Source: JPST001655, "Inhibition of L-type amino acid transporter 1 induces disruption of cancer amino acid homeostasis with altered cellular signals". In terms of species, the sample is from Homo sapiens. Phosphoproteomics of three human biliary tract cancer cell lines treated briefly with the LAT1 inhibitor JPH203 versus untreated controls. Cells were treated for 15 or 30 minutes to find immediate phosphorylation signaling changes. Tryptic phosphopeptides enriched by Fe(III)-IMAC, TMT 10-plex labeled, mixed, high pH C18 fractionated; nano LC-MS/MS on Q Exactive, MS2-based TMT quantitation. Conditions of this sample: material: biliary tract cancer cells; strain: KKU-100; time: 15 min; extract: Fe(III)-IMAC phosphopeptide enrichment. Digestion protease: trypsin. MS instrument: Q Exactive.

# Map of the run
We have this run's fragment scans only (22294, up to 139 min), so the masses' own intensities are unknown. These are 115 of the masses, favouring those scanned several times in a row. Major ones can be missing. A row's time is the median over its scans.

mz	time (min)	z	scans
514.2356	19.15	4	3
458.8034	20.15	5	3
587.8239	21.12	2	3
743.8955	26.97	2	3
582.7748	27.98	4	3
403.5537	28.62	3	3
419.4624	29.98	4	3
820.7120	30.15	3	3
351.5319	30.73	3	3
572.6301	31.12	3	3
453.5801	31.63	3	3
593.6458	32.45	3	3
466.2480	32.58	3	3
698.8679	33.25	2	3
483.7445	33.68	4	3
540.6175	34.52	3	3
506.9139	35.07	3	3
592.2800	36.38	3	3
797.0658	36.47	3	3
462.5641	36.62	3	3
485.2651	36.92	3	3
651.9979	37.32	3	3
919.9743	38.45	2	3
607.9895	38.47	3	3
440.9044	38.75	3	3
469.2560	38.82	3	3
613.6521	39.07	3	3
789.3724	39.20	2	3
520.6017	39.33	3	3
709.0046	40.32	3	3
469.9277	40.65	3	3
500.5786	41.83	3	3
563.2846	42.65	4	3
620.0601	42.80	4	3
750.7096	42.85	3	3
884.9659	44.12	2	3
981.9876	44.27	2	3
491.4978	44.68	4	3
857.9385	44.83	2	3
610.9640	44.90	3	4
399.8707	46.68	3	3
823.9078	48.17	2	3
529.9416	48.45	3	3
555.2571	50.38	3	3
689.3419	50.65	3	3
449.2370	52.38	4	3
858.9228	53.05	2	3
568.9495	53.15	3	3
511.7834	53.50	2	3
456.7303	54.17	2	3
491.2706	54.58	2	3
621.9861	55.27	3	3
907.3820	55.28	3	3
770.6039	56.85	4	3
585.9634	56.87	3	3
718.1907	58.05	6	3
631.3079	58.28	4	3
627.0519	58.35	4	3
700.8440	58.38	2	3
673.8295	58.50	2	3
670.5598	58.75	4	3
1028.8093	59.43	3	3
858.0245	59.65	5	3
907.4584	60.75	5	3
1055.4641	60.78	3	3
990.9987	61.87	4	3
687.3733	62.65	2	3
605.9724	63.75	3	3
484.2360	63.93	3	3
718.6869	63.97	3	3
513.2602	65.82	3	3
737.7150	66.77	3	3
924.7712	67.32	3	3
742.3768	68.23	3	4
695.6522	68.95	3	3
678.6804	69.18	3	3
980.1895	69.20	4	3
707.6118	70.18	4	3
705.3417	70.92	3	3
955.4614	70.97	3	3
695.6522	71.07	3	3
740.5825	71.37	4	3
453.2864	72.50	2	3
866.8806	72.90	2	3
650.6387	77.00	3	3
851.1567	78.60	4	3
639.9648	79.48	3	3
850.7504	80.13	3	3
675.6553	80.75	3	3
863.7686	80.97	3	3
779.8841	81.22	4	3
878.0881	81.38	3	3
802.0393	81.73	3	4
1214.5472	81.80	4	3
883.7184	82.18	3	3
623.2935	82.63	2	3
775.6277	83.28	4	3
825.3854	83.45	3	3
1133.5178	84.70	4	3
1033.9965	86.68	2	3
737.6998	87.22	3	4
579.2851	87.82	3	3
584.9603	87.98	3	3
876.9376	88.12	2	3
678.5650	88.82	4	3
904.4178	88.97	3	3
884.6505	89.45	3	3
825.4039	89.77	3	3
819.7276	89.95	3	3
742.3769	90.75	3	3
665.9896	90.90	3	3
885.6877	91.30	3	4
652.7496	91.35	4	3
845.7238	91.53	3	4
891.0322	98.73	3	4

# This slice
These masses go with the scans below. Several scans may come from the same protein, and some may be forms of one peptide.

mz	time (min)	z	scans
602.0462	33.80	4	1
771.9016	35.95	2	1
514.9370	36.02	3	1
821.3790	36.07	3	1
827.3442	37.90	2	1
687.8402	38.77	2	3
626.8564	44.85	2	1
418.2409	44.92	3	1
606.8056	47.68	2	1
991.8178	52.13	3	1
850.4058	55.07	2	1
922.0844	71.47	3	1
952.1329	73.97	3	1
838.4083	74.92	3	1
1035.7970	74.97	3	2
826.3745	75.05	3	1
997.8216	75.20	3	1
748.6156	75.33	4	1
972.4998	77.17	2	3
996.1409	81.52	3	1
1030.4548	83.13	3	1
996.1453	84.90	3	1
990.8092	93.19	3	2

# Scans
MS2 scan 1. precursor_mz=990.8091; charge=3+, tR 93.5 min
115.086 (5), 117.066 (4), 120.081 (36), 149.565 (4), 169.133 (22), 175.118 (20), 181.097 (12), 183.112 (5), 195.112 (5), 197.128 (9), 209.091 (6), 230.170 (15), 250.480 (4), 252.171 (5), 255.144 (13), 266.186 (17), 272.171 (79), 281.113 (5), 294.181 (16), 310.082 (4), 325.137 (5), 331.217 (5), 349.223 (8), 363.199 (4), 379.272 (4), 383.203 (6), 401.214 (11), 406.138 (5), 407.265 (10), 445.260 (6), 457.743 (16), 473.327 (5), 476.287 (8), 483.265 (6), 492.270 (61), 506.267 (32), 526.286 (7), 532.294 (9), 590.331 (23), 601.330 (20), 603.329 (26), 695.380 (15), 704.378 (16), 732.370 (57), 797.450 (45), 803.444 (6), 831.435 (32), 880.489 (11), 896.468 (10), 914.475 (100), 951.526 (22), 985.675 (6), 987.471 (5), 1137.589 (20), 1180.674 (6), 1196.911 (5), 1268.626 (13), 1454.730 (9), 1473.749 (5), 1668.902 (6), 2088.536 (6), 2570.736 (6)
Explained peaks: 175.118 (y1), 272.171 (y2), 401.214 (y3), 601.330 (y5), 797.450 (y7), 331.217 (b1), 445.260 (b2), 532.294 (b3), 603.329 (b4), 732.370 (b5), 831.435 (b6), 255.144 (y2-NH3), 383.203 (y3-H2O), 880.489 (y8-H3PO4), 951.526 (y9-H3PO4), 1137.589 (y11-H3PO4), 1268.626 (y12-H3PO4), 1454.730 (y14-H3PO4), 914.475 (b7-H3PO4), 704.378 (a5), 803.444 (a6), 169.133 (internal-PV-CO), 195.112 (internal-PP), 197.128 (internal-PV), 294.181 (internal-PPV), 407.265 (internal-PPVL), 526.286 (internal-PVSIE), 230.170 (intact tag)
Candidate: [+229.1629]-TNSAEVT[+79.9663]PPVLSVMGEAT[+79.9663]PVSIEPR
Conf.: 99%

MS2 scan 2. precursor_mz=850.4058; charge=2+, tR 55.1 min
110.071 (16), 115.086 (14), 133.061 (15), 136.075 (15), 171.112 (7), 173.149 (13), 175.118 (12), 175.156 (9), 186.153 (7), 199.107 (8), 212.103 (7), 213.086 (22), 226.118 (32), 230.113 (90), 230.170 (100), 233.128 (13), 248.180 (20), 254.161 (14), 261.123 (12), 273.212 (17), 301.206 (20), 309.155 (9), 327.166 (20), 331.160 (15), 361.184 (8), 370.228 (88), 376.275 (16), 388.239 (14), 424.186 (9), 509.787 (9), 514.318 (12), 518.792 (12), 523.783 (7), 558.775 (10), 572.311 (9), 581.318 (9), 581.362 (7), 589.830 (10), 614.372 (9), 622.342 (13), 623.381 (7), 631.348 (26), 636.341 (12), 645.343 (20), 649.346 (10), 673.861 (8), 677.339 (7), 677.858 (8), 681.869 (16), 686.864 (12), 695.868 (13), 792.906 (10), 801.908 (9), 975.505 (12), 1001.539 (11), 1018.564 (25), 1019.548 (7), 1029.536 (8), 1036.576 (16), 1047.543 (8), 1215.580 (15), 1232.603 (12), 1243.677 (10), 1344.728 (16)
Explained peaks: 133.061 (y1), 230.113 (y2), 331.160 (y3), 1232.603 (y10), 301.206 (b1), 212.103 (y2-H2O), 213.086 (y2-NH3), 1215.580 (y10-NH3), 370.228 (b2-H3PO4), 623.381 (b4-H3PO4), 523.783 (b7-H3PO4++), 572.311 (b8-H3PO4++), 636.341 (b9-H3PO4++), 686.864 (b10-H3PO4++), 273.212 (a1), 309.155 (internal-PQT-H2O), 327.166 (internal-PQT), 424.186 (internal-PYY), 677.339 (internal-PRPYY), 136.075 (immonium Y), 230.170 (intact tag)
Candidate: [+229.1629]-AS[+79.9663]PRPYYPQTPN
Conf.: 99%

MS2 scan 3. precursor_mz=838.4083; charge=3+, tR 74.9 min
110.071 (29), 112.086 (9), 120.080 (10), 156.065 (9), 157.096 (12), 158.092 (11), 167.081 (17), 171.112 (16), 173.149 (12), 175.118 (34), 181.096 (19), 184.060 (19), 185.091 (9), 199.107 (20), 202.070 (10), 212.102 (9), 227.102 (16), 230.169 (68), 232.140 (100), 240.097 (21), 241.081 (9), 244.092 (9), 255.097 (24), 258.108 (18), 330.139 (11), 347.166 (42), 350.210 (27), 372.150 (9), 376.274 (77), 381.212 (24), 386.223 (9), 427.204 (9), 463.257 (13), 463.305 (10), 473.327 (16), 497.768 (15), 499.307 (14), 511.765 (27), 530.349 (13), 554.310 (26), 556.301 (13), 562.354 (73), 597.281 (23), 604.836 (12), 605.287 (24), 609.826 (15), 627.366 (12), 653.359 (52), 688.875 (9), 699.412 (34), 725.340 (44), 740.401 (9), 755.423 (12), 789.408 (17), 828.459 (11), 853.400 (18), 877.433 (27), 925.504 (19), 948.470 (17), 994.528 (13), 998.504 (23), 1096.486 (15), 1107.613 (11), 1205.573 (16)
Explained peaks: 175.118 (y1), 232.140 (y2), 347.166 (y3), 877.433 (y9), 948.470 (y10), 1205.573 (y12), 597.281 (b3), 725.340 (b4), 853.400 (b5), 1096.486 (b7), 158.092 (y1-NH3), 330.139 (y3-NH3), 386.223 (b2-H3PO4), 499.307 (b3-H3PO4), 627.366 (b4-H3PO4), 755.423 (b5-H3PO4), 998.504 (b7-H3PO4), 372.150 (internal-QEN), 112.086 (immonium R-NH3), 230.169 (intact tag)
Candidate: [+229.1629]-S[+79.9663]SLQQENLVEQAGSSSLVN[+0.9840]GR
Conf.: 90%

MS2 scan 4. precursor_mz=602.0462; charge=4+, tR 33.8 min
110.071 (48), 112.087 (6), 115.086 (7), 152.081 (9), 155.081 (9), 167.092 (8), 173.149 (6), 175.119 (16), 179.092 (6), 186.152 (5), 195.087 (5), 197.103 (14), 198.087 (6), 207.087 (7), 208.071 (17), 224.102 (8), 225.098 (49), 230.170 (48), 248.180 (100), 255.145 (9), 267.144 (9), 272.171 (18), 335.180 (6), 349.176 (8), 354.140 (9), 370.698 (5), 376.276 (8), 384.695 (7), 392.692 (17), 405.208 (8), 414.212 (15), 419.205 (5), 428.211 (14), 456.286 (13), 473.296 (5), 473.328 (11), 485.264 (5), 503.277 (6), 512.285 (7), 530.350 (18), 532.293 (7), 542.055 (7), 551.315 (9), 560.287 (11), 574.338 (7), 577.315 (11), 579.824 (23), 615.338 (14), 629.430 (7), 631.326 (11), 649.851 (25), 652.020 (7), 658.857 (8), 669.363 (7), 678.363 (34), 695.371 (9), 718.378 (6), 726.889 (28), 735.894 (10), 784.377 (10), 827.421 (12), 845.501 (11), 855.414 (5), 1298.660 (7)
Explained peaks: 175.119 (y1), 272.171 (y2), 629.430 (y3), 845.501 (y5), 551.315 (y8++), 579.824 (y9++), 615.338 (y10++), 784.377 (b5), 392.692 (b5++), 855.414 (b6), 428.211 (b6++), 255.145 (y2-NH3), 649.851 (y11-H3PO4++), 678.363 (y12-H3PO4++), 726.889 (y13-H3PO4++), 419.205 (b6-H2O++), 827.421 (a6), 354.140 (internal-HES), 574.338 (internal-SEK[+229.1629]), 110.071 (immonium H), 112.087 (immonium R-NH3), 230.170 (intact tag)
Candidate: [+229.1629]-SHESNAPGS[+79.9663]AGGQASEK[+229.1629]PR
Conf.: 99%

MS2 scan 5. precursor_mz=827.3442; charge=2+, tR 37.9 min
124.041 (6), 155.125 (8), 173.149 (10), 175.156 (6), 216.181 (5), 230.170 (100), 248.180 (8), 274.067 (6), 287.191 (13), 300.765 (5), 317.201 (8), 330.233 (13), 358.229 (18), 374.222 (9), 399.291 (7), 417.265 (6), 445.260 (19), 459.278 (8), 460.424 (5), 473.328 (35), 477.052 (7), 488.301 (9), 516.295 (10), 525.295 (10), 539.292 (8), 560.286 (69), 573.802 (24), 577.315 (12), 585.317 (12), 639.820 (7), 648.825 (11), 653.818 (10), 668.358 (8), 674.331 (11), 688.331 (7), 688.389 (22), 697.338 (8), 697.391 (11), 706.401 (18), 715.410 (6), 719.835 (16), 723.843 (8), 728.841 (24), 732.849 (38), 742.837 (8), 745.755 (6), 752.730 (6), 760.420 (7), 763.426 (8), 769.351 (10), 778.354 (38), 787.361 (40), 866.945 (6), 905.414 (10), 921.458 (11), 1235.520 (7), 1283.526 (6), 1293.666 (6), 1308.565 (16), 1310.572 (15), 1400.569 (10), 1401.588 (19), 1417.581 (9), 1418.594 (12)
Explained peaks: 287.191 (b1), 358.229 (b2), 445.260 (b3), 560.286 (b4), 459.278 (b5++), 539.292 (b6++), 573.802 (b7-H3PO4++), 653.818 (b8-H3PO4++), 330.233 (a2), 417.265 (a3), 778.354 (precursor-H3PO4++), 230.170 (intact tag)
Candidate: [+229.1629]-GASDK[+229.1629]C[+57.0215]S[+79.9663]C[+57.0215]C[+57.0215]A
Conf.: 99%

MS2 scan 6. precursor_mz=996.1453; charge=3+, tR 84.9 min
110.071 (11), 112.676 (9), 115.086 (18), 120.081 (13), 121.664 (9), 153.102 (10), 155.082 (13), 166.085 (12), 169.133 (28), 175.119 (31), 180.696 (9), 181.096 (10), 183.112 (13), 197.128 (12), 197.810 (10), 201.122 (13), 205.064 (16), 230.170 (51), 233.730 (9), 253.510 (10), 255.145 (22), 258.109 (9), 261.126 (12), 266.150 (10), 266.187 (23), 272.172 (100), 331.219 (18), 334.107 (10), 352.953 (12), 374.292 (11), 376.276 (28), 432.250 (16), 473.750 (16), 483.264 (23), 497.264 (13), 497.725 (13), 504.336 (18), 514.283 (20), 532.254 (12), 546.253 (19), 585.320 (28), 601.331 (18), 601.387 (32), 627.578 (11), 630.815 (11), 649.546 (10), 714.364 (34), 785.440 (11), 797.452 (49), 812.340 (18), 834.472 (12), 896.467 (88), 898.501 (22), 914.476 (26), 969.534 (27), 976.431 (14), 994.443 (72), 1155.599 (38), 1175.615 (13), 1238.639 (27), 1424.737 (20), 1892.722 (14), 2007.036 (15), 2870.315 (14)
Compared with scan 1, the neutral mass is about 16.01 Da heavier. Recurring here: scan 1's b1, y1, y2, y5 and y7.
Explained peaks: 175.119 (y1), 272.172 (y2), 601.331 (y5), 797.452 (y7), 898.501 (y8), 969.534 (y9), 1155.599 (y11), 331.219 (b1), 812.340 (b5), 255.145 (y2-NH3), 1238.639 (y12-CH4SO), 1424.737 (y14-CH4SO), 514.283 (b3-H3PO4), 585.320 (b4-H3PO4), 714.364 (b5-H3PO4), 994.443 (b7-H3PO4), 258.109 (internal-GEA), 334.107 (internal-M[+15.9949]GE), 230.170 (intact tag)
Candidate: [+229.1629]-TNS[+79.9663]AEVT[+79.9663]PPVLSVM[+15.9949]GEATPVSIEPR
Conf.: 98%

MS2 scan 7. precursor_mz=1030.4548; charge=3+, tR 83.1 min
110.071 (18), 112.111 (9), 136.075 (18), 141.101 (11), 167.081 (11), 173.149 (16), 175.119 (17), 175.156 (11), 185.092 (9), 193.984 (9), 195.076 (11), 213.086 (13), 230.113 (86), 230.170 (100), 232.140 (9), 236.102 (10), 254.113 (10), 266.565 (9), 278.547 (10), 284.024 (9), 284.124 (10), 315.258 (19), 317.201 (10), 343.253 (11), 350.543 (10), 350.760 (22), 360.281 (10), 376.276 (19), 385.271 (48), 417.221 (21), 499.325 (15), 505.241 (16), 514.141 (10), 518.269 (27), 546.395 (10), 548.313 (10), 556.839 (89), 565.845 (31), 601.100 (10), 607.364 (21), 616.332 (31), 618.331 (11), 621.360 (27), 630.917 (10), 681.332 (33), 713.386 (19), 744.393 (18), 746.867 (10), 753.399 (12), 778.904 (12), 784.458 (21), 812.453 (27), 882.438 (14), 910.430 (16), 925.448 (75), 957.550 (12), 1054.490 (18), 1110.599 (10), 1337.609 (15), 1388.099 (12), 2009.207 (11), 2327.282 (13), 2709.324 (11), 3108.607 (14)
Explained peaks: 175.119 (y1), 232.140 (y2), 417.221 (y4), 518.269 (y5), 681.332 (y6), 925.448 (y8), 1054.490 (y9), 1337.609 (y12), 343.253 (b1), 350.760 (b2++), 548.313 (b5++), 385.271 (b3-H3PO4++), 499.325 (b5-H3PO4++), 556.839 (b6-H3PO4++), 621.360 (b7-H3PO4++), 744.393 (b9-H3PO4++), 315.258 (a1), 284.124 (internal-PGE), 136.075 (immonium Y), 230.170 (intact tag)
Candidate: [+229.1629]-LK[+229.1629]S[+79.9663]VEDEMDS[+79.9663]PGEEPFYTGQGR
Conf.: 99%

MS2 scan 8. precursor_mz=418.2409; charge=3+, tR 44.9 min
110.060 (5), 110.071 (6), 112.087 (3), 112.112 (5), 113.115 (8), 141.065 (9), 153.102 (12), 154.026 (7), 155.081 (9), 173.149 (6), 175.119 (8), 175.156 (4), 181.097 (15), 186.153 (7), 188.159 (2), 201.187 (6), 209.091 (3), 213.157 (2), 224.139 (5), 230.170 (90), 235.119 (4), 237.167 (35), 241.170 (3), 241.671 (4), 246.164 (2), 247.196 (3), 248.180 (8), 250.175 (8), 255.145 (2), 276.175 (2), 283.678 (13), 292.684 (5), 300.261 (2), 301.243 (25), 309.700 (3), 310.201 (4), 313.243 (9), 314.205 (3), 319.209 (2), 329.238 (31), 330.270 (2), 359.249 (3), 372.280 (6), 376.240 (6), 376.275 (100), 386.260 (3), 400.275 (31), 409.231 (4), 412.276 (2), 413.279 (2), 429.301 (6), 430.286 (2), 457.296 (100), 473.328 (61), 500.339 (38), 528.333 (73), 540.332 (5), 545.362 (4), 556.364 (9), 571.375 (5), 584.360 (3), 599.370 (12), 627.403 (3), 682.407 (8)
Explained peaks: 376.275 (y1), 473.328 (y2), 237.167 (y2++), 329.238 (b1), 400.275 (b2), 457.296 (b3), 528.333 (b4), 599.370 (b5), 359.249 (y1-NH3), 556.364 (y3-H3PO4), 627.403 (y4-H3PO4), 314.205 (y4-H3PO4++), 682.407 (b6-H3PO4), 301.243 (a1), 372.280 (a2), 429.301 (a3), 500.339 (a4), 571.375 (a5), 230.170 (intact tag)
Candidate: [+229.1629]-VAGAAT[+79.9663]PK[+229.1629]
Conf.: 99%

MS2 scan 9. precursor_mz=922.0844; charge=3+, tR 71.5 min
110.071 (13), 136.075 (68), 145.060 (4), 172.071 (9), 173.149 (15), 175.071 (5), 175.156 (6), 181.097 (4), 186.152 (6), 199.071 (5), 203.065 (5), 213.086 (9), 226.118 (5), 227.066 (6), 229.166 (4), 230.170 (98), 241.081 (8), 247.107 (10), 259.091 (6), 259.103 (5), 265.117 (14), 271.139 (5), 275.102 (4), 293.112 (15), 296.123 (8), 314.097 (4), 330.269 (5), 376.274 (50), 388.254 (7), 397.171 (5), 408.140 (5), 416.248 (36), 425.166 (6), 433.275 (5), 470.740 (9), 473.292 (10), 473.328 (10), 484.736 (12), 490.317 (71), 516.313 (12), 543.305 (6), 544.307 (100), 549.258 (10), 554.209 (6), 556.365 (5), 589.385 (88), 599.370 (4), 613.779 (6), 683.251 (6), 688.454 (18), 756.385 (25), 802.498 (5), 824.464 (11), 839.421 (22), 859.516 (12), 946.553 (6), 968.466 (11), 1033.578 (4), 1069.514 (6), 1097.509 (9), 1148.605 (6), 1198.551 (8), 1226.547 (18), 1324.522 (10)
Explained peaks: 376.274 (y1), 490.317 (y2), 589.385 (y3), 688.454 (y4), 802.498 (y5), 859.516 (y6), 946.553 (y7), 1033.578 (y8), 1148.605 (y9), 416.248 (b1), 544.307 (b2), 756.385 (b4), 1324.522 (b8), 473.292 (y2-NH3), 839.421 (b5-H3PO4), 968.466 (b6-H3PO4), 1097.509 (b7-H3PO4), 1226.547 (b8-H3PO4), 388.254 (a1), 516.313 (a2), 145.060 (internal-SG), 172.071 (internal-GN), 175.071 (internal-SS), 203.065 (internal-DS), 213.086 (internal-PD), 226.118 (internal-QP), 241.081 (internal-EE-H2O), 259.091 (internal-EE), 259.103 (internal-SGN), 265.117 (internal-EY-CO), 271.139 (internal-GNV), 275.102 (internal-EY-H2O), 293.112 (internal-EY), 408.140 (internal-YED), 136.075 (immonium Y), 230.170 (intact tag)
Candidate: [+229.1629]-WQPDT[+79.9663]EEEYEDSSGNVVNK[+229.1629]
Conf.: 99%

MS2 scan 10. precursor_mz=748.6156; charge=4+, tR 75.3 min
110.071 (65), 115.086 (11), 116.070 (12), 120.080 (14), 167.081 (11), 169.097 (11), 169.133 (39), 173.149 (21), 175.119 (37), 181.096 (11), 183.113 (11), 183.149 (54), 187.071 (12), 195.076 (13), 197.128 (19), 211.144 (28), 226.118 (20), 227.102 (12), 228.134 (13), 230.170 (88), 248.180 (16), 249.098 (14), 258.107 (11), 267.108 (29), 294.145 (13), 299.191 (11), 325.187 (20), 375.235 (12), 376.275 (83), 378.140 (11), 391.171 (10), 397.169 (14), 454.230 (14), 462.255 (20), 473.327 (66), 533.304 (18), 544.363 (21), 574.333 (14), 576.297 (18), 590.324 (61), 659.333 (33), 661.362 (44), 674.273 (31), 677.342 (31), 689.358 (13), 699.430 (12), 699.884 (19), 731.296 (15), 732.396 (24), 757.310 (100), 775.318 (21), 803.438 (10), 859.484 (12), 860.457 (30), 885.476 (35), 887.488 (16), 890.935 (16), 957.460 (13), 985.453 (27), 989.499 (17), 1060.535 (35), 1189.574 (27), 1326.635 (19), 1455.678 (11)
Explained peaks: 175.119 (y1), 375.235 (y3), 533.304 (y5), 590.324 (y6), 661.362 (y7), 732.396 (y8), 803.438 (y9), 860.457 (y10), 989.499 (y11), 1060.535 (y12), 1189.574 (y13), 1326.635 (y14), 1455.678 (y15), 397.169 (b1), 674.273 (b3), 775.318 (b4), 985.453 (b6), 462.255 (b2-H3PO4), 576.297 (b3-H3PO4), 677.342 (b4-H3PO4), 757.310 (b4-H2O), 887.488 (b6-H3PO4), 957.460 (b14-H2O++), 169.133 (internal-PV-CO), 183.149 (internal-PL-CO), 187.071 (internal-EG), 197.128 (internal-PV), 211.144 (internal-PL), 228.134 (internal-LN), 249.098 (internal-EH-H2O), 258.107 (internal-QE), 267.108 (internal-EH), 325.187 (internal-LNP), 454.230 (internal-PVQE), 110.071 (immonium H), 230.170 (intact tag)
Candidate: [+229.1629]-S[+79.9663]YNTPLLNPVQEHEAEGAAAGGTSIR
Conf.: 99%

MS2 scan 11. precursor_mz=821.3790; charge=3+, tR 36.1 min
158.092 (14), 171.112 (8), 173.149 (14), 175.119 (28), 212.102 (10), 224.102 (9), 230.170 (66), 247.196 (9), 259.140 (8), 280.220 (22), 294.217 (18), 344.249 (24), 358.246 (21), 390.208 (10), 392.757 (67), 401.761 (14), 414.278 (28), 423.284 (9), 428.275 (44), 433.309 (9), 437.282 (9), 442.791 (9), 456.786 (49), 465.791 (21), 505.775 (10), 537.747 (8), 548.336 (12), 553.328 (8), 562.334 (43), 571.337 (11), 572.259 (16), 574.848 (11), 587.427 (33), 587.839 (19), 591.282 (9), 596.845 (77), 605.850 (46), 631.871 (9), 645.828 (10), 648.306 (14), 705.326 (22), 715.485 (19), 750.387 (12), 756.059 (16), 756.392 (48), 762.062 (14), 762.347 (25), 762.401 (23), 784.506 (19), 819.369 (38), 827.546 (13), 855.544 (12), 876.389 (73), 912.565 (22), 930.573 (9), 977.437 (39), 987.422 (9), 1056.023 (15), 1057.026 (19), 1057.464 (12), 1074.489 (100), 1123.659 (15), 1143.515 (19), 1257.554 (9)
Explained peaks: 175.119 (y1), 390.208 (y4), 591.282 (y7), 648.306 (y8), 705.326 (y9), 762.347 (y10), 819.369 (y11), 876.389 (y12), 977.437 (y13), 1074.489 (y14), 537.747 (y14++), 587.427 (b1), 294.217 (b1++), 715.485 (b2), 358.246 (b2++), 505.775 (b5++), 158.092 (y1-NH3), 259.140 (y2-NH3), 1057.464 (y14-NH3), 1143.515 (y15-H3PO4), 572.259 (y15-H3PO4++), 1257.554 (y16-H3PO4), 784.506 (b3-H3PO4), 392.757 (b3-H3PO4++), 855.544 (b4-H3PO4), 428.275 (b4-H3PO4++), 912.565 (b5-H3PO4), 456.786 (b5-H3PO4++), 1123.659 (b7-H3PO4), 562.334 (b7-H3PO4++), 645.828 (b8-H3PO4++), 212.102 (internal-PN), 230.170 (intact tag)
Candidate: [+229.1629]-K[+229.1629]QS[+79.9663]AGPNS[+79.9663]PTGGGGGGGSGGTR
Conf.: 99%

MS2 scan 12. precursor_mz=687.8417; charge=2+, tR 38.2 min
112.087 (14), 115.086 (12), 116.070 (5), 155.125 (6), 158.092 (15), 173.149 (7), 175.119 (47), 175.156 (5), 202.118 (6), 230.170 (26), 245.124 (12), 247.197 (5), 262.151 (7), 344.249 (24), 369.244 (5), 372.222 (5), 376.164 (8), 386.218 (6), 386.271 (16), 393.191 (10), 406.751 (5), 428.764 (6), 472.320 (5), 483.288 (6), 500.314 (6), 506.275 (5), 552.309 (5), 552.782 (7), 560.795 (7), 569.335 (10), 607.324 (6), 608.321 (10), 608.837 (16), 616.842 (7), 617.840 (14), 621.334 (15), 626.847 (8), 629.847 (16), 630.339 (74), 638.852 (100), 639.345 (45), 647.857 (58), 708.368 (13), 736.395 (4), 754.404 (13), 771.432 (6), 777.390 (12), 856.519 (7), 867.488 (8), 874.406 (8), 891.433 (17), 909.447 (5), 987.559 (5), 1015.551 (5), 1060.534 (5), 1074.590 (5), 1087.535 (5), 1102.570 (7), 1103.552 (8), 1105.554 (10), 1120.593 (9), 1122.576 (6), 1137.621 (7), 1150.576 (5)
Explained peaks: 175.119 (y1), 262.151 (y2), 393.191 (y3), 506.275 (y4), 607.324 (y5), 708.368 (y6), 386.271 (b1), 500.314 (b2), 158.092 (y1-NH3), 245.124 (y2-NH3), 376.164 (y3-NH3), 777.390 (y7-H3PO4), 891.433 (y8-H3PO4), 483.288 (b2-NH3), 569.335 (b3-H3PO4), 771.432 (b5-H3PO4), 386.218 (b5-H3PO4++), 1015.551 (b7-H3PO4), 472.320 (a2), 638.852 (precursor-H3PO4++), 112.087 (immonium R-NH3), 230.170 (intact tag)
Candidate: [+229.1629]-RNS[+79.9663]TTIMSR
Conf.: 95%

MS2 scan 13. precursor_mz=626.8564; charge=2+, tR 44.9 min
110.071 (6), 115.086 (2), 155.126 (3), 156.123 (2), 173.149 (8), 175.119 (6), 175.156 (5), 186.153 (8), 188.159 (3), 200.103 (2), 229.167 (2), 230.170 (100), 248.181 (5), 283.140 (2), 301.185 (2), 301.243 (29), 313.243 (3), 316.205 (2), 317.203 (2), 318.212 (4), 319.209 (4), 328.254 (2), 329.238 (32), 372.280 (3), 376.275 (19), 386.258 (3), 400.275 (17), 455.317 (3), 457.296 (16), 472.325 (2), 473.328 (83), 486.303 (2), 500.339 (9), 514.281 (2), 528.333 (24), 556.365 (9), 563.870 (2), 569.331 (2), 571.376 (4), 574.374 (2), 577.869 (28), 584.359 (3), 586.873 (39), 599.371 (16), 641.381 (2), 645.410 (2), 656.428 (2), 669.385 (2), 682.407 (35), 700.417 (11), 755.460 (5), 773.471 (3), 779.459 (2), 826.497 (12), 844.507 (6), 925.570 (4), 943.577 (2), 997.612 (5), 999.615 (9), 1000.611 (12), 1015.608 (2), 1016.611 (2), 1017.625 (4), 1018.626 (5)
The same neutral mass as scan 8, at another charge and at about the same time. Recurring here: scan 8's b1, b2, b3, b4, b5, y1 and y2.
Explained peaks: 376.275 (y1), 473.328 (y2), 329.238 (b1), 400.275 (b2), 457.296 (b3), 528.333 (b4), 599.371 (b5), 455.317 (y2-H2O), 556.365 (y3-H3PO4), 755.460 (y6-H3PO4), 826.497 (y7-H3PO4), 682.407 (b6-H3PO4), 779.459 (b7-H3PO4), 301.243 (a1), 372.280 (a2), 500.339 (a4), 571.376 (a5), 577.869 (precursor-H3PO4++), 200.103 (internal-AGA), 230.170 (intact tag)
Candidate: [+229.1629]-VAGAAT[+79.9663]PK[+229.1629]
Conf.: 99%

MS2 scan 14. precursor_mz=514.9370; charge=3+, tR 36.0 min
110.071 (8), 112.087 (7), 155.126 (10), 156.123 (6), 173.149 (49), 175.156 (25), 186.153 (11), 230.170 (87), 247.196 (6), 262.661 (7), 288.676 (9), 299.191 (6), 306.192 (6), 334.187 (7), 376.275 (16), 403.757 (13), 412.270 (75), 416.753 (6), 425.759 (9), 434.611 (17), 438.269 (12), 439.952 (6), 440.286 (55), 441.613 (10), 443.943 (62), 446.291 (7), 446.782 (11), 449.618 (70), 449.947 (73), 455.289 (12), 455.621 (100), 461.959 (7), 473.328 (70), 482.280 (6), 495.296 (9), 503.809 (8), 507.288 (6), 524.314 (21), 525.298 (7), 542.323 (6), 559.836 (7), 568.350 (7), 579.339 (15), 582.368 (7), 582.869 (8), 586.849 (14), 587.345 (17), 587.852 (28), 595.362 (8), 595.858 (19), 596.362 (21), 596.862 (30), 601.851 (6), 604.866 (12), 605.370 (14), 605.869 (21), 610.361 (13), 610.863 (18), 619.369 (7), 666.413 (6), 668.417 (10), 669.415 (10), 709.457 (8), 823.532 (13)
Explained peaks: 376.275 (y1), 473.328 (y2), 823.532 (y5), 412.270 (y5++), 709.457 (y4-NH3), 403.757 (y5-NH3++), 446.782 (y6-H3PO4++), 455.289 (b2-H3PO4), 482.280 (precursor-H3PO4+++), 112.087 (immonium R-NH3), 230.170 (intact tag)
Candidate: [+229.1629]-S[+79.9663]RS[+79.9663]PPRPK[+229.1629]
Conf.: 99%

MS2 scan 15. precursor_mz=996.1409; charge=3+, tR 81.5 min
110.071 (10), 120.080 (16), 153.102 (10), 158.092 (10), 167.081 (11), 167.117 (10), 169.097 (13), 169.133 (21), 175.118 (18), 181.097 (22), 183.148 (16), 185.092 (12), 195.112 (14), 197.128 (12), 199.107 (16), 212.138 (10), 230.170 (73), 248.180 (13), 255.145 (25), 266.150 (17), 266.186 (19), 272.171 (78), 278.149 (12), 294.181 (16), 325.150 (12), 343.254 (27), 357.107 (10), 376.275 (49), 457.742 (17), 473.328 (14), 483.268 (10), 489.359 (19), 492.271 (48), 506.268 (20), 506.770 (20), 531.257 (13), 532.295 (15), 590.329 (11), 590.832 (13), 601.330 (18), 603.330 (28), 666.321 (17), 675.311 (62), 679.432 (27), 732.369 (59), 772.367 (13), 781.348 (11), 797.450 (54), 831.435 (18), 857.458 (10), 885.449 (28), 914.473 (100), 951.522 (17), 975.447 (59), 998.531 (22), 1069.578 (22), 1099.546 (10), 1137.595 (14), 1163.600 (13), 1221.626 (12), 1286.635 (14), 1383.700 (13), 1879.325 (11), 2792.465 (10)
The same precursor as scan 6, but 3 min earlier. A modification may sit on another residue here, which would move the fragments between the two sites. Recurring here: that scan's y1, y2, y5 and y7.
Explained peaks: 175.118 (y1), 272.171 (y2), 601.330 (y5), 797.450 (y7), 532.295 (b3), 603.330 (b4), 732.369 (b5), 831.435 (b6), 158.092 (y1-NH3), 255.145 (y2-NH3), 951.522 (y9-H3PO4), 1137.595 (y11-H3PO4), 1383.700 (y13-H3PO4), 914.473 (b7-H3PO4), 294.181 (internal-PPV), 230.170 (intact tag)
Candidate: [+229.1629]-TNSAEVT[+79.9663]PPVLSVM[+15.9949]GEAT[+79.9663]PVSIEPR
Conf.: 99%

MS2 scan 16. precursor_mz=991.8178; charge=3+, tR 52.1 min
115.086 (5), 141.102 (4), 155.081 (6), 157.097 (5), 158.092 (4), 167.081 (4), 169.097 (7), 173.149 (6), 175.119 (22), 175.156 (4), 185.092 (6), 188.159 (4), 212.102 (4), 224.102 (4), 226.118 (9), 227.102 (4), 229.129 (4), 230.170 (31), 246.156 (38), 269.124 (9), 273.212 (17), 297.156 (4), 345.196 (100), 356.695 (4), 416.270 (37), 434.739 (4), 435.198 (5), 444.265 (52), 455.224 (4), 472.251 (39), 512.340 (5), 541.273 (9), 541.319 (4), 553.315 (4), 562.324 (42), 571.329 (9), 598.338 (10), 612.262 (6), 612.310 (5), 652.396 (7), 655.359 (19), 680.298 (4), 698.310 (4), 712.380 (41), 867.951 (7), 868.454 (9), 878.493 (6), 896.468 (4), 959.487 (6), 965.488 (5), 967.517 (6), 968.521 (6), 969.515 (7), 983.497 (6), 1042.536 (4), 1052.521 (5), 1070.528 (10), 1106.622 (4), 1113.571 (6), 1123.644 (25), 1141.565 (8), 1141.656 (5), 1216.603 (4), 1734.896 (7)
Explained peaks: 175.119 (y1), 246.156 (y2), 472.251 (y4), 345.196 (b1), 444.265 (b2), 541.319 (b3), 598.338 (b4), 655.359 (b5), 712.380 (b6), 896.468 (b8), 983.497 (b9), 1070.528 (b10), 1141.565 (b11), 158.092 (y1-NH3), 229.129 (y2-NH3), 455.224 (y4-NH3), 541.273 (y5-H3PO4), 612.310 (y6-H3PO4), 1123.644 (y9-H3PO4), 562.324 (y9-H3PO4++), 1734.896 (y16-H3PO4), 867.951 (y16-H3PO4++), 1216.603 (y25-H3PO4++), 965.488 (b9-H2O), 1052.521 (b10-H2O), 416.270 (a2), 1042.536 (a10), 1113.571 (a11), 141.102 (internal-AP-CO), 155.081 (internal-PG), 157.097 (internal-PS-CO), 167.081 (internal-PS-H2O), 169.097 (internal-AP), 185.092 (internal-PS), 212.102 (internal-PGG), 226.118 (internal-PAG), 227.102 (internal-PE), 269.124 (internal-PGGG), 297.156 (internal-APAG), 512.340 (internal-GPK[+229.1629]), 230.170 (intact tag), 868.454 (y16-H3PO4++ isotope)
Candidate: [+229.1629]-DVPGGGPSSSAPAGAEADGPK[+229.1629]AS[+79.9663]PEAR
Conf.: 99%

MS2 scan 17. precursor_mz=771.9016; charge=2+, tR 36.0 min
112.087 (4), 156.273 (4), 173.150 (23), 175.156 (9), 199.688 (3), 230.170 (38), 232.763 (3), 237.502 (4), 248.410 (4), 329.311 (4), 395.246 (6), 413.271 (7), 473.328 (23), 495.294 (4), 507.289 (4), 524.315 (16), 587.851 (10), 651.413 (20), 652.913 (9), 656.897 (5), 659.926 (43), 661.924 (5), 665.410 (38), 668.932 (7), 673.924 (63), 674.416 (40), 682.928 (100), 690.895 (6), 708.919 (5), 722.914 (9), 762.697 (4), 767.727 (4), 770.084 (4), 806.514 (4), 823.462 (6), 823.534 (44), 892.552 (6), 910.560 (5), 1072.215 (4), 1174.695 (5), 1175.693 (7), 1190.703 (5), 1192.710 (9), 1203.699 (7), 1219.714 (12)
Explained peaks: 473.328 (y2), 823.534 (y5), 806.514 (y5-NH3), 892.552 (y6-H3PO4), 722.914 (precursor-H3PO4++), 112.087 (immonium R-NH3), 230.170 (intact tag)
Candidate: [+229.1629]-S[+79.9663]RS[+79.9663]PPRPK[+229.1629]
Conf.: 90%

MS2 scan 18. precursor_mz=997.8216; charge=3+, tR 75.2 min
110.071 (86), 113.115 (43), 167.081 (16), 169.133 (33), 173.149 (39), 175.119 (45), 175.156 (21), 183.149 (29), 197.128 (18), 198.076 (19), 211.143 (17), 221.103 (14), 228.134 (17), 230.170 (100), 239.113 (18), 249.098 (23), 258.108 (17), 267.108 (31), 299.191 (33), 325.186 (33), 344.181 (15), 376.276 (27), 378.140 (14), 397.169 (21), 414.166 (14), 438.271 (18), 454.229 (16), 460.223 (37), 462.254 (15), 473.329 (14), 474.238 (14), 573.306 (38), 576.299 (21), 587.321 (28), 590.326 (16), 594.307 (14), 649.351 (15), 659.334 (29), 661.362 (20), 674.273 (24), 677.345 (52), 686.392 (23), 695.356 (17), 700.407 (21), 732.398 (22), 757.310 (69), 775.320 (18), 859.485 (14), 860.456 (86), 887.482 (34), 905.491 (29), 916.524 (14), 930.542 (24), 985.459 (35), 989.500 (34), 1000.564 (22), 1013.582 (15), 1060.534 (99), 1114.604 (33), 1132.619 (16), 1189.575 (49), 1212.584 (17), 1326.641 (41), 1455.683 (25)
Same neutral mass as scan 10, at another charge and at about the same time. Recurring here: that scan's y7, y8, y10, y11, y12, y13, y14 and y15.
Explained peaks: 175.119 (y1), 590.326 (y6), 661.362 (y7), 732.398 (y8), 860.456 (y10), 989.500 (y11), 1060.534 (y12), 1189.575 (y13), 1326.641 (y14), 1455.683 (y15), 397.169 (b1), 674.273 (b3), 775.320 (b4), 985.459 (b6), 1212.584 (b8), 462.254 (b2-H3PO4), 576.299 (b3-H3PO4), 677.345 (b4-H3PO4), 757.310 (b4-H2O), 887.482 (b6-H3PO4), 1000.564 (b7-H3PO4), 1114.604 (b8-H3PO4), 169.133 (internal-PV-CO), 183.149 (internal-PL-CO), 197.128 (internal-PV), 211.143 (internal-PL), 228.134 (internal-LN), 239.113 (internal-EH-CO), 249.098 (internal-EH-H2O), 258.108 (internal-QE), 267.108 (internal-EH), 325.186 (internal-LNP), 438.271 (internal-PLLN), 454.229 (internal-PVQE), 110.071 (immonium H), 230.170 (intact tag)
Candidate: [+229.1629]-S[+79.9663]YNTPLLNPVQEHEAEGAAAGGTSIR
Conf.: 99%

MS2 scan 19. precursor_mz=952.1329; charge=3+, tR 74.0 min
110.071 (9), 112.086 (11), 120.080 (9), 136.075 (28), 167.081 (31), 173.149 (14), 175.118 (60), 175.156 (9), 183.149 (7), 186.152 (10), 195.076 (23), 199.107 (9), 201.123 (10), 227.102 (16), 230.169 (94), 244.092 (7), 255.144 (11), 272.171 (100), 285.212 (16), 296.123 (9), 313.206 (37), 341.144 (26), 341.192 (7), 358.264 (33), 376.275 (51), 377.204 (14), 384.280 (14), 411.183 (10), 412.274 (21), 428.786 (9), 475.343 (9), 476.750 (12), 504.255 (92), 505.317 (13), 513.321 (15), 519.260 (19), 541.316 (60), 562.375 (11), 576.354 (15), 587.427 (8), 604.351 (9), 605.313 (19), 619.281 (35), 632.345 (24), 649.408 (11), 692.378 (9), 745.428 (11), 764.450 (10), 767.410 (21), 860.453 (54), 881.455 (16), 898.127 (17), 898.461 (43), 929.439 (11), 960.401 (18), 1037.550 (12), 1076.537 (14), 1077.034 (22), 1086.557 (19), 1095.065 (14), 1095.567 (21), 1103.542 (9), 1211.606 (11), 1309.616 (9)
Explained peaks: 376.275 (y1), 475.343 (y2), 562.375 (y3), 649.408 (y4), 519.260 (b3), 632.345 (b4), 745.428 (b5), 860.453 (b6), 358.264 (y1-H2O), 604.351 (a4), 230.169 (intact tag)
Candidate: [+229.1629]-DSSIIDPGTEQDLPS[+79.9663]PENSSVK[+229.1629] as its M+1 isotope
Conf.: 60%
Other possibilities: [+229.1629]-DSSIIDPGT[+79.9663]EQDLPSPENSSVK[+229.1629] as its M+1 isotope - 20%; [+229.1629]-DSSIIDPGTEQDLPSPENS[+79.9663]SVK[+229.1629] as its M+1 isotope - 5%; something else - 15%

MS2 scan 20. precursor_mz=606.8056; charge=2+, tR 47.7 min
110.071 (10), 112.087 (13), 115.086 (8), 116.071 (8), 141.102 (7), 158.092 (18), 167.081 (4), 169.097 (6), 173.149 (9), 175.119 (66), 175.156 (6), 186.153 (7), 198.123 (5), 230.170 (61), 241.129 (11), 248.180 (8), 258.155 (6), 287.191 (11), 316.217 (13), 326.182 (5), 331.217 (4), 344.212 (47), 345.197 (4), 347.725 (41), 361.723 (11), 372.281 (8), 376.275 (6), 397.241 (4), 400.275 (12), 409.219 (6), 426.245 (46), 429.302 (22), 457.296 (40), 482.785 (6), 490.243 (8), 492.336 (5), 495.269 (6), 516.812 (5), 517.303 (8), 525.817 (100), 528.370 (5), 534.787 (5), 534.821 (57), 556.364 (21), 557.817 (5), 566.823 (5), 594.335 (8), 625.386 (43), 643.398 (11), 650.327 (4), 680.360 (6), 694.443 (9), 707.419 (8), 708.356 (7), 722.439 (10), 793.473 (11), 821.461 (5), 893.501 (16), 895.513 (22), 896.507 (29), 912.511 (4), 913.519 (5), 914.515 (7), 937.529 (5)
Explained peaks: 175.119 (y1), 490.243 (y4), 344.212 (b1), 457.296 (b2), 556.364 (b3), 158.092 (y1-NH3), 258.155 (y2-CH4SO), 426.245 (y4-CH4SO), 625.386 (b4-H3PO4), 722.439 (b5-H3PO4), 793.473 (b6-H3PO4), 316.217 (a1), 429.302 (a2), 528.370 (a3), 557.817 (precursor-H3PO4++), 112.087 (immonium R-NH3), 230.170 (intact tag)
Candidate: [+229.1629]-NLVS[+79.9663]PAM[+15.9949]R
Conf.: 99%

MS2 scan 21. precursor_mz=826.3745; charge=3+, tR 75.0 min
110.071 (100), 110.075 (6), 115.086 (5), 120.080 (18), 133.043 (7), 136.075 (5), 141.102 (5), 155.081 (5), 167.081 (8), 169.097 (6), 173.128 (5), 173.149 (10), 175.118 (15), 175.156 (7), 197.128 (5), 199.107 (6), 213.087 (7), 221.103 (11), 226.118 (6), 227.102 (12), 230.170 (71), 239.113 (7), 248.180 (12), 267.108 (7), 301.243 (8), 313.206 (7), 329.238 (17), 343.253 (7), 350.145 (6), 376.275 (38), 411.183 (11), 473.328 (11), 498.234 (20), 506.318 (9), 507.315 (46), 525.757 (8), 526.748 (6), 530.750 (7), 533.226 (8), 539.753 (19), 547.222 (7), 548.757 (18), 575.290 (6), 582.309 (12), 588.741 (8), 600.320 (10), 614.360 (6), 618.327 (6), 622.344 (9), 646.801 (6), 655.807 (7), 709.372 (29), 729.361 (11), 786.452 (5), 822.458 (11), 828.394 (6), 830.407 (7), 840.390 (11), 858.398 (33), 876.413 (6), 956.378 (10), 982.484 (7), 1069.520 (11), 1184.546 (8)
Explained peaks: 376.275 (y1), 507.315 (y2), 622.344 (y3), 709.372 (y4), 822.458 (y5), 982.484 (y6), 1069.520 (y7), 1184.546 (y8), 329.238 (b1), 956.378 (b6), 547.222 (b7++), 526.748 (y7-NH3++), 600.320 (b4-H3PO4), 729.361 (b5-H3PO4), 858.398 (b6-H3PO4), 498.234 (b7-H3PO4++), 548.757 (b8-H3PO4++), 588.741 (b8-H2O++), 655.807 (b10-H3PO4++), 301.243 (a1), 221.103 (internal-HT-H2O), 239.113 (internal-HT), 267.108 (internal-EH), 110.071 (immonium H), 133.043 (immonium C(cam)), 230.170 (intact tag)
Candidate: [+229.1629]-VSS[+79.9663]DEEHTVDSC[+57.0215]ISDMK[+229.1629]
Conf.: 60%
Other possibilities: [+229.1629]-VS[+79.9663]SDEEHTVDSC[+57.0215]ISDMK[+229.1629] - 35%

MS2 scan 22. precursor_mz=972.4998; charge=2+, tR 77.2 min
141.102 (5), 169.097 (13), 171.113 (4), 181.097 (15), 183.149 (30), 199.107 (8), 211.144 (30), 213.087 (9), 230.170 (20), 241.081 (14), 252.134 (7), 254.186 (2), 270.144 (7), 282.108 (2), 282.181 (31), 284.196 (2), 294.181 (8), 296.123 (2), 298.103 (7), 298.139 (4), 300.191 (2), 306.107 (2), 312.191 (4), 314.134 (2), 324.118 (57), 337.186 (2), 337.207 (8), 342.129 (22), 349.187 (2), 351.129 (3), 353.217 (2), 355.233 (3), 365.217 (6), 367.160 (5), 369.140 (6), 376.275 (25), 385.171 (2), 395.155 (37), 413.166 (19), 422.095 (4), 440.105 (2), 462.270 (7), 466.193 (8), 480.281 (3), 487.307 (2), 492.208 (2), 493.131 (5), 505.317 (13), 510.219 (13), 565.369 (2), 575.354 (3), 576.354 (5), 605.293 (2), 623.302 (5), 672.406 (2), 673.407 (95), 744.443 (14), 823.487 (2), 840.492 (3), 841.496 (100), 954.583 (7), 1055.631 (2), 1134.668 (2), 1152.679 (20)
Explained peaks: 376.275 (y1), 505.317 (y2), 576.354 (y3), 673.407 (y4), 744.443 (y5), 841.496 (y6), 954.583 (y7), 1055.631 (y8), 1152.679 (y9), 440.105 (b3), 487.307 (y2-H2O), 823.487 (y6-H2O), 1134.668 (y9-H2O), 241.081 (b2-H3PO4), 342.129 (b3-H3PO4), 422.095 (b3-H2O), 413.166 (b4-H3PO4), 493.131 (b4-H2O), 510.219 (b5-H3PO4), 623.302 (b6-H3PO4), 141.102 (internal-AP-CO), 169.097 (internal-AP), 171.113 (internal-PT-CO), 181.097 (internal-PT-H2O), 183.149 (internal-PL-CO), 199.107 (internal-PT), 211.144 (internal-PL), 252.134 (internal-TAP-H2O), 270.144 (internal-TAP), 282.181 (internal-APL), 294.181 (internal-PTI-H2O), 298.139 (internal-PAE), 312.191 (internal-PTI), 337.186 (internal-PAPA), 353.217 (internal-APLA), 480.281 (internal-PLAPT), 230.170 (intact tag)
Candidate: [+42.0106]-S[+79.9663]ETAPLAPTIPAPAEK[+229.1629]
Conf.: 95%
Other possibilities: [+42.0106]-SET[+79.9663]APLAPTIPAPAEK[+229.1629] - 5%

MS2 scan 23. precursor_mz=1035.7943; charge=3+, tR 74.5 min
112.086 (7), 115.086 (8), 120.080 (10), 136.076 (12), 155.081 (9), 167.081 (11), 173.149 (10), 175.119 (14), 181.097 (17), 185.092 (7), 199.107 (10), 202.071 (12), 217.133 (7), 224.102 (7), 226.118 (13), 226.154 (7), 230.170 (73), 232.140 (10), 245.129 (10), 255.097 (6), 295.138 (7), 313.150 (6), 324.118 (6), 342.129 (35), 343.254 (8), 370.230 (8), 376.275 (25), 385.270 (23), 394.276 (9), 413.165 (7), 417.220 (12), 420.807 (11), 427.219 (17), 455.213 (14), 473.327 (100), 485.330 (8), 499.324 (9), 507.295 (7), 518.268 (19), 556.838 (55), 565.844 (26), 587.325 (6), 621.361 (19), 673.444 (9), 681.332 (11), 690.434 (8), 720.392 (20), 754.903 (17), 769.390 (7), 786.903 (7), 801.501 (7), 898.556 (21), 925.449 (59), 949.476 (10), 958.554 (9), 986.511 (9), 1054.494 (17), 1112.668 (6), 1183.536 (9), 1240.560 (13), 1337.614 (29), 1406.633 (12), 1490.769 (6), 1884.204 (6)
Compared with scan 7, this peptide measures about 16.02 Da heavier. The peaks in common include that scan's y1, y2, y4, y5, y6, y8, y9 and y12.
Explained peaks: 175.119 (y1), 232.140 (y2), 417.220 (y4), 518.268 (y5), 681.332 (y6), 925.449 (y8), 1054.494 (y9), 1183.536 (y10), 1240.560 (y11), 1337.614 (y12), 343.254 (b1), 1406.633 (y13-H3PO4), 385.270 (b3-H3PO4++), 499.324 (b5-H3PO4++), 1112.668 (b6-H3PO4), 556.838 (b6-H3PO4++), 621.361 (b7-H3PO4++), 413.165 (internal-PGEE), 112.086 (immonium R-NH3), 120.080 (immonium F), 136.076 (immonium Y), 230.170 (intact tag)
Candidate: [+229.1629]-LK[+229.1629]S[+79.9663]VEDEM[+15.9949]DS[+79.9663]PGEEPFYTGQGR
Conf.: 99%

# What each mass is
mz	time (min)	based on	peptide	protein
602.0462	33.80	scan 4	[+229.1629]-SHESNAPGS[+79.9663]AGGQASEK[+229.1629]PR	MIDEAS
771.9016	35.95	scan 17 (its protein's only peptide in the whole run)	[+229.1629]-S[+79.9663]RS[+79.9663]PPRPK[+229.1629]	CACTIN (rests on one peptide)
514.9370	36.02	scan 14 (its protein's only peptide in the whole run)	[+229.1629]-S[+79.9663]RS[+79.9663]PPRPK[+229.1629]	CACTIN (rests on one peptide)
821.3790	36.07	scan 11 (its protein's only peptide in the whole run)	[+229.1629]-K[+229.1629]QS[+79.9663]AGPNS[+79.9663]PTGGGGGGGSGGTR	ZSWIM8 (rests on one peptide)
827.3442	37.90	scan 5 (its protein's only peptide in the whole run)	[+229.1629]-GASDK[+229.1629]C[+57.0215]S[+79.9663]C[+57.0215]C[+57.0215]A	MT2A (rests on one peptide)
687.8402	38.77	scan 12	[+229.1629]-RNS[+79.9663]TTIMSR	PABIR2
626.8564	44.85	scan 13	[+229.1629]-VAGAAT[+79.9663]PK[+229.1629]	H1-3
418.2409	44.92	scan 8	[+229.1629]-VAGAAT[+79.9663]PK[+229.1629]	H1-3
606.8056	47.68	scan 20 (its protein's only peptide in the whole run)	[+229.1629]-NLVS[+79.9663]PAM[+15.9949]R	NCOA6 (rests on one peptide)
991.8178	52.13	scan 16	[+229.1629]-DVPGGGPSSSAPAGAEADGPK[+229.1629]AS[+79.9663]PEAR	MICALL1
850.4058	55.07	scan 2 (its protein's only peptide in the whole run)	[+229.1629]-AS[+79.9663]PRPYYPQTPN	NCOA6 (rests on one peptide)
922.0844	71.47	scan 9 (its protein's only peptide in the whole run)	[+229.1629]-WQPDT[+79.9663]EEEYEDSSGNVVNK[+229.1629]	SF3A3 (rests on one peptide)
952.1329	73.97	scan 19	[+229.1629]-DSSIIDPGTEQDLPS[+79.9663]PENSSVK[+229.1629] as its M+1 isotope (site uncertain)	USP34
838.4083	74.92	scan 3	[+229.1629]-S[+79.9663]SLQQENLVEQAGSSSLVN[+0.9840]GR	MICALL1
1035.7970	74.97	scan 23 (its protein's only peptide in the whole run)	[+229.1629]-LK[+229.1629]S[+79.9663]VEDEM[+15.9949]DS[+79.9663]PGEEPFYTGQGR	NFIA (rests on one peptide)
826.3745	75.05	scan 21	[+229.1629]-VSS[+79.9663]DEEHTVDSC[+57.0215]ISDMK[+229.1629] (site uncertain)	USP34
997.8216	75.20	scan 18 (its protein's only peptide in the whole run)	[+229.1629]-S[+79.9663]YNTPLLNPVQEHEAEGAAAGGTSIR	PRR5 (rests on one peptide)
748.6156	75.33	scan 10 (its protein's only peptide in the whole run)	[+229.1629]-S[+79.9663]YNTPLLNPVQEHEAEGAAAGGTSIR	PRR5 (rests on one peptide)
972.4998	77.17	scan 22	[+42.0106]-S[+79.9663]ETAPLAPTIPAPAEK[+229.1629] (site uncertain)	H1-3
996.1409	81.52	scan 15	[+229.1629]-TNSAEVT[+79.9663]PPVLSVM[+15.9949]GEAT[+79.9663]PVSIEPR	MIDEAS
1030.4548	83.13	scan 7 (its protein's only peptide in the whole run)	[+229.1629]-LK[+229.1629]S[+79.9663]VEDEMDS[+79.9663]PGEEPFYTGQGR	NFIA (rests on one peptide)
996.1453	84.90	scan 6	[+229.1629]-TNS[+79.9663]AEVT[+79.9663]PPVLSVM[+15.9949]GEATPVSIEPR	MIDEAS
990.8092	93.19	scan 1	[+229.1629]-TNSAEVT[+79.9663]PPVLSVMGEAT[+79.9663]PVSIEPR	MIDEAS

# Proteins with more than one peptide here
- Scans 1, 4, 6 and 15: 2 peptides of Mitotic deacetylase-associated SANT domain protein (MIDEAS, Q6PJG2). These scans cover residues 698-722 and 988-1006 of its 1045 residues.
- Scans 2 and 20: 2 peptides of Nuclear receptor coactivator 6 (NCOA6, Q14686). These scans cover residues 1215-1226 and 1478-1485 of its 2063 residues.
- Scans 3 and 16: 2 peptides of MICAL-like protein 1 (MICALL1, Q8N3F8). These scans cover residues 251-277 and 323-343 of its 863 residues.
- Scans 8, 13 and 22: 2 peptides of Histone H1.3 (H1-3, P16402). These scans cover residues 2-17 and 142-149 of its 221 residues.
- Scans 19 and 21: 2 peptides of Ubiquitin carboxyl-terminal hydrolase 34 (USP34, Q70CQ2). These scans cover residues 3357-3373 and 3392-3413 of its 3546 residues.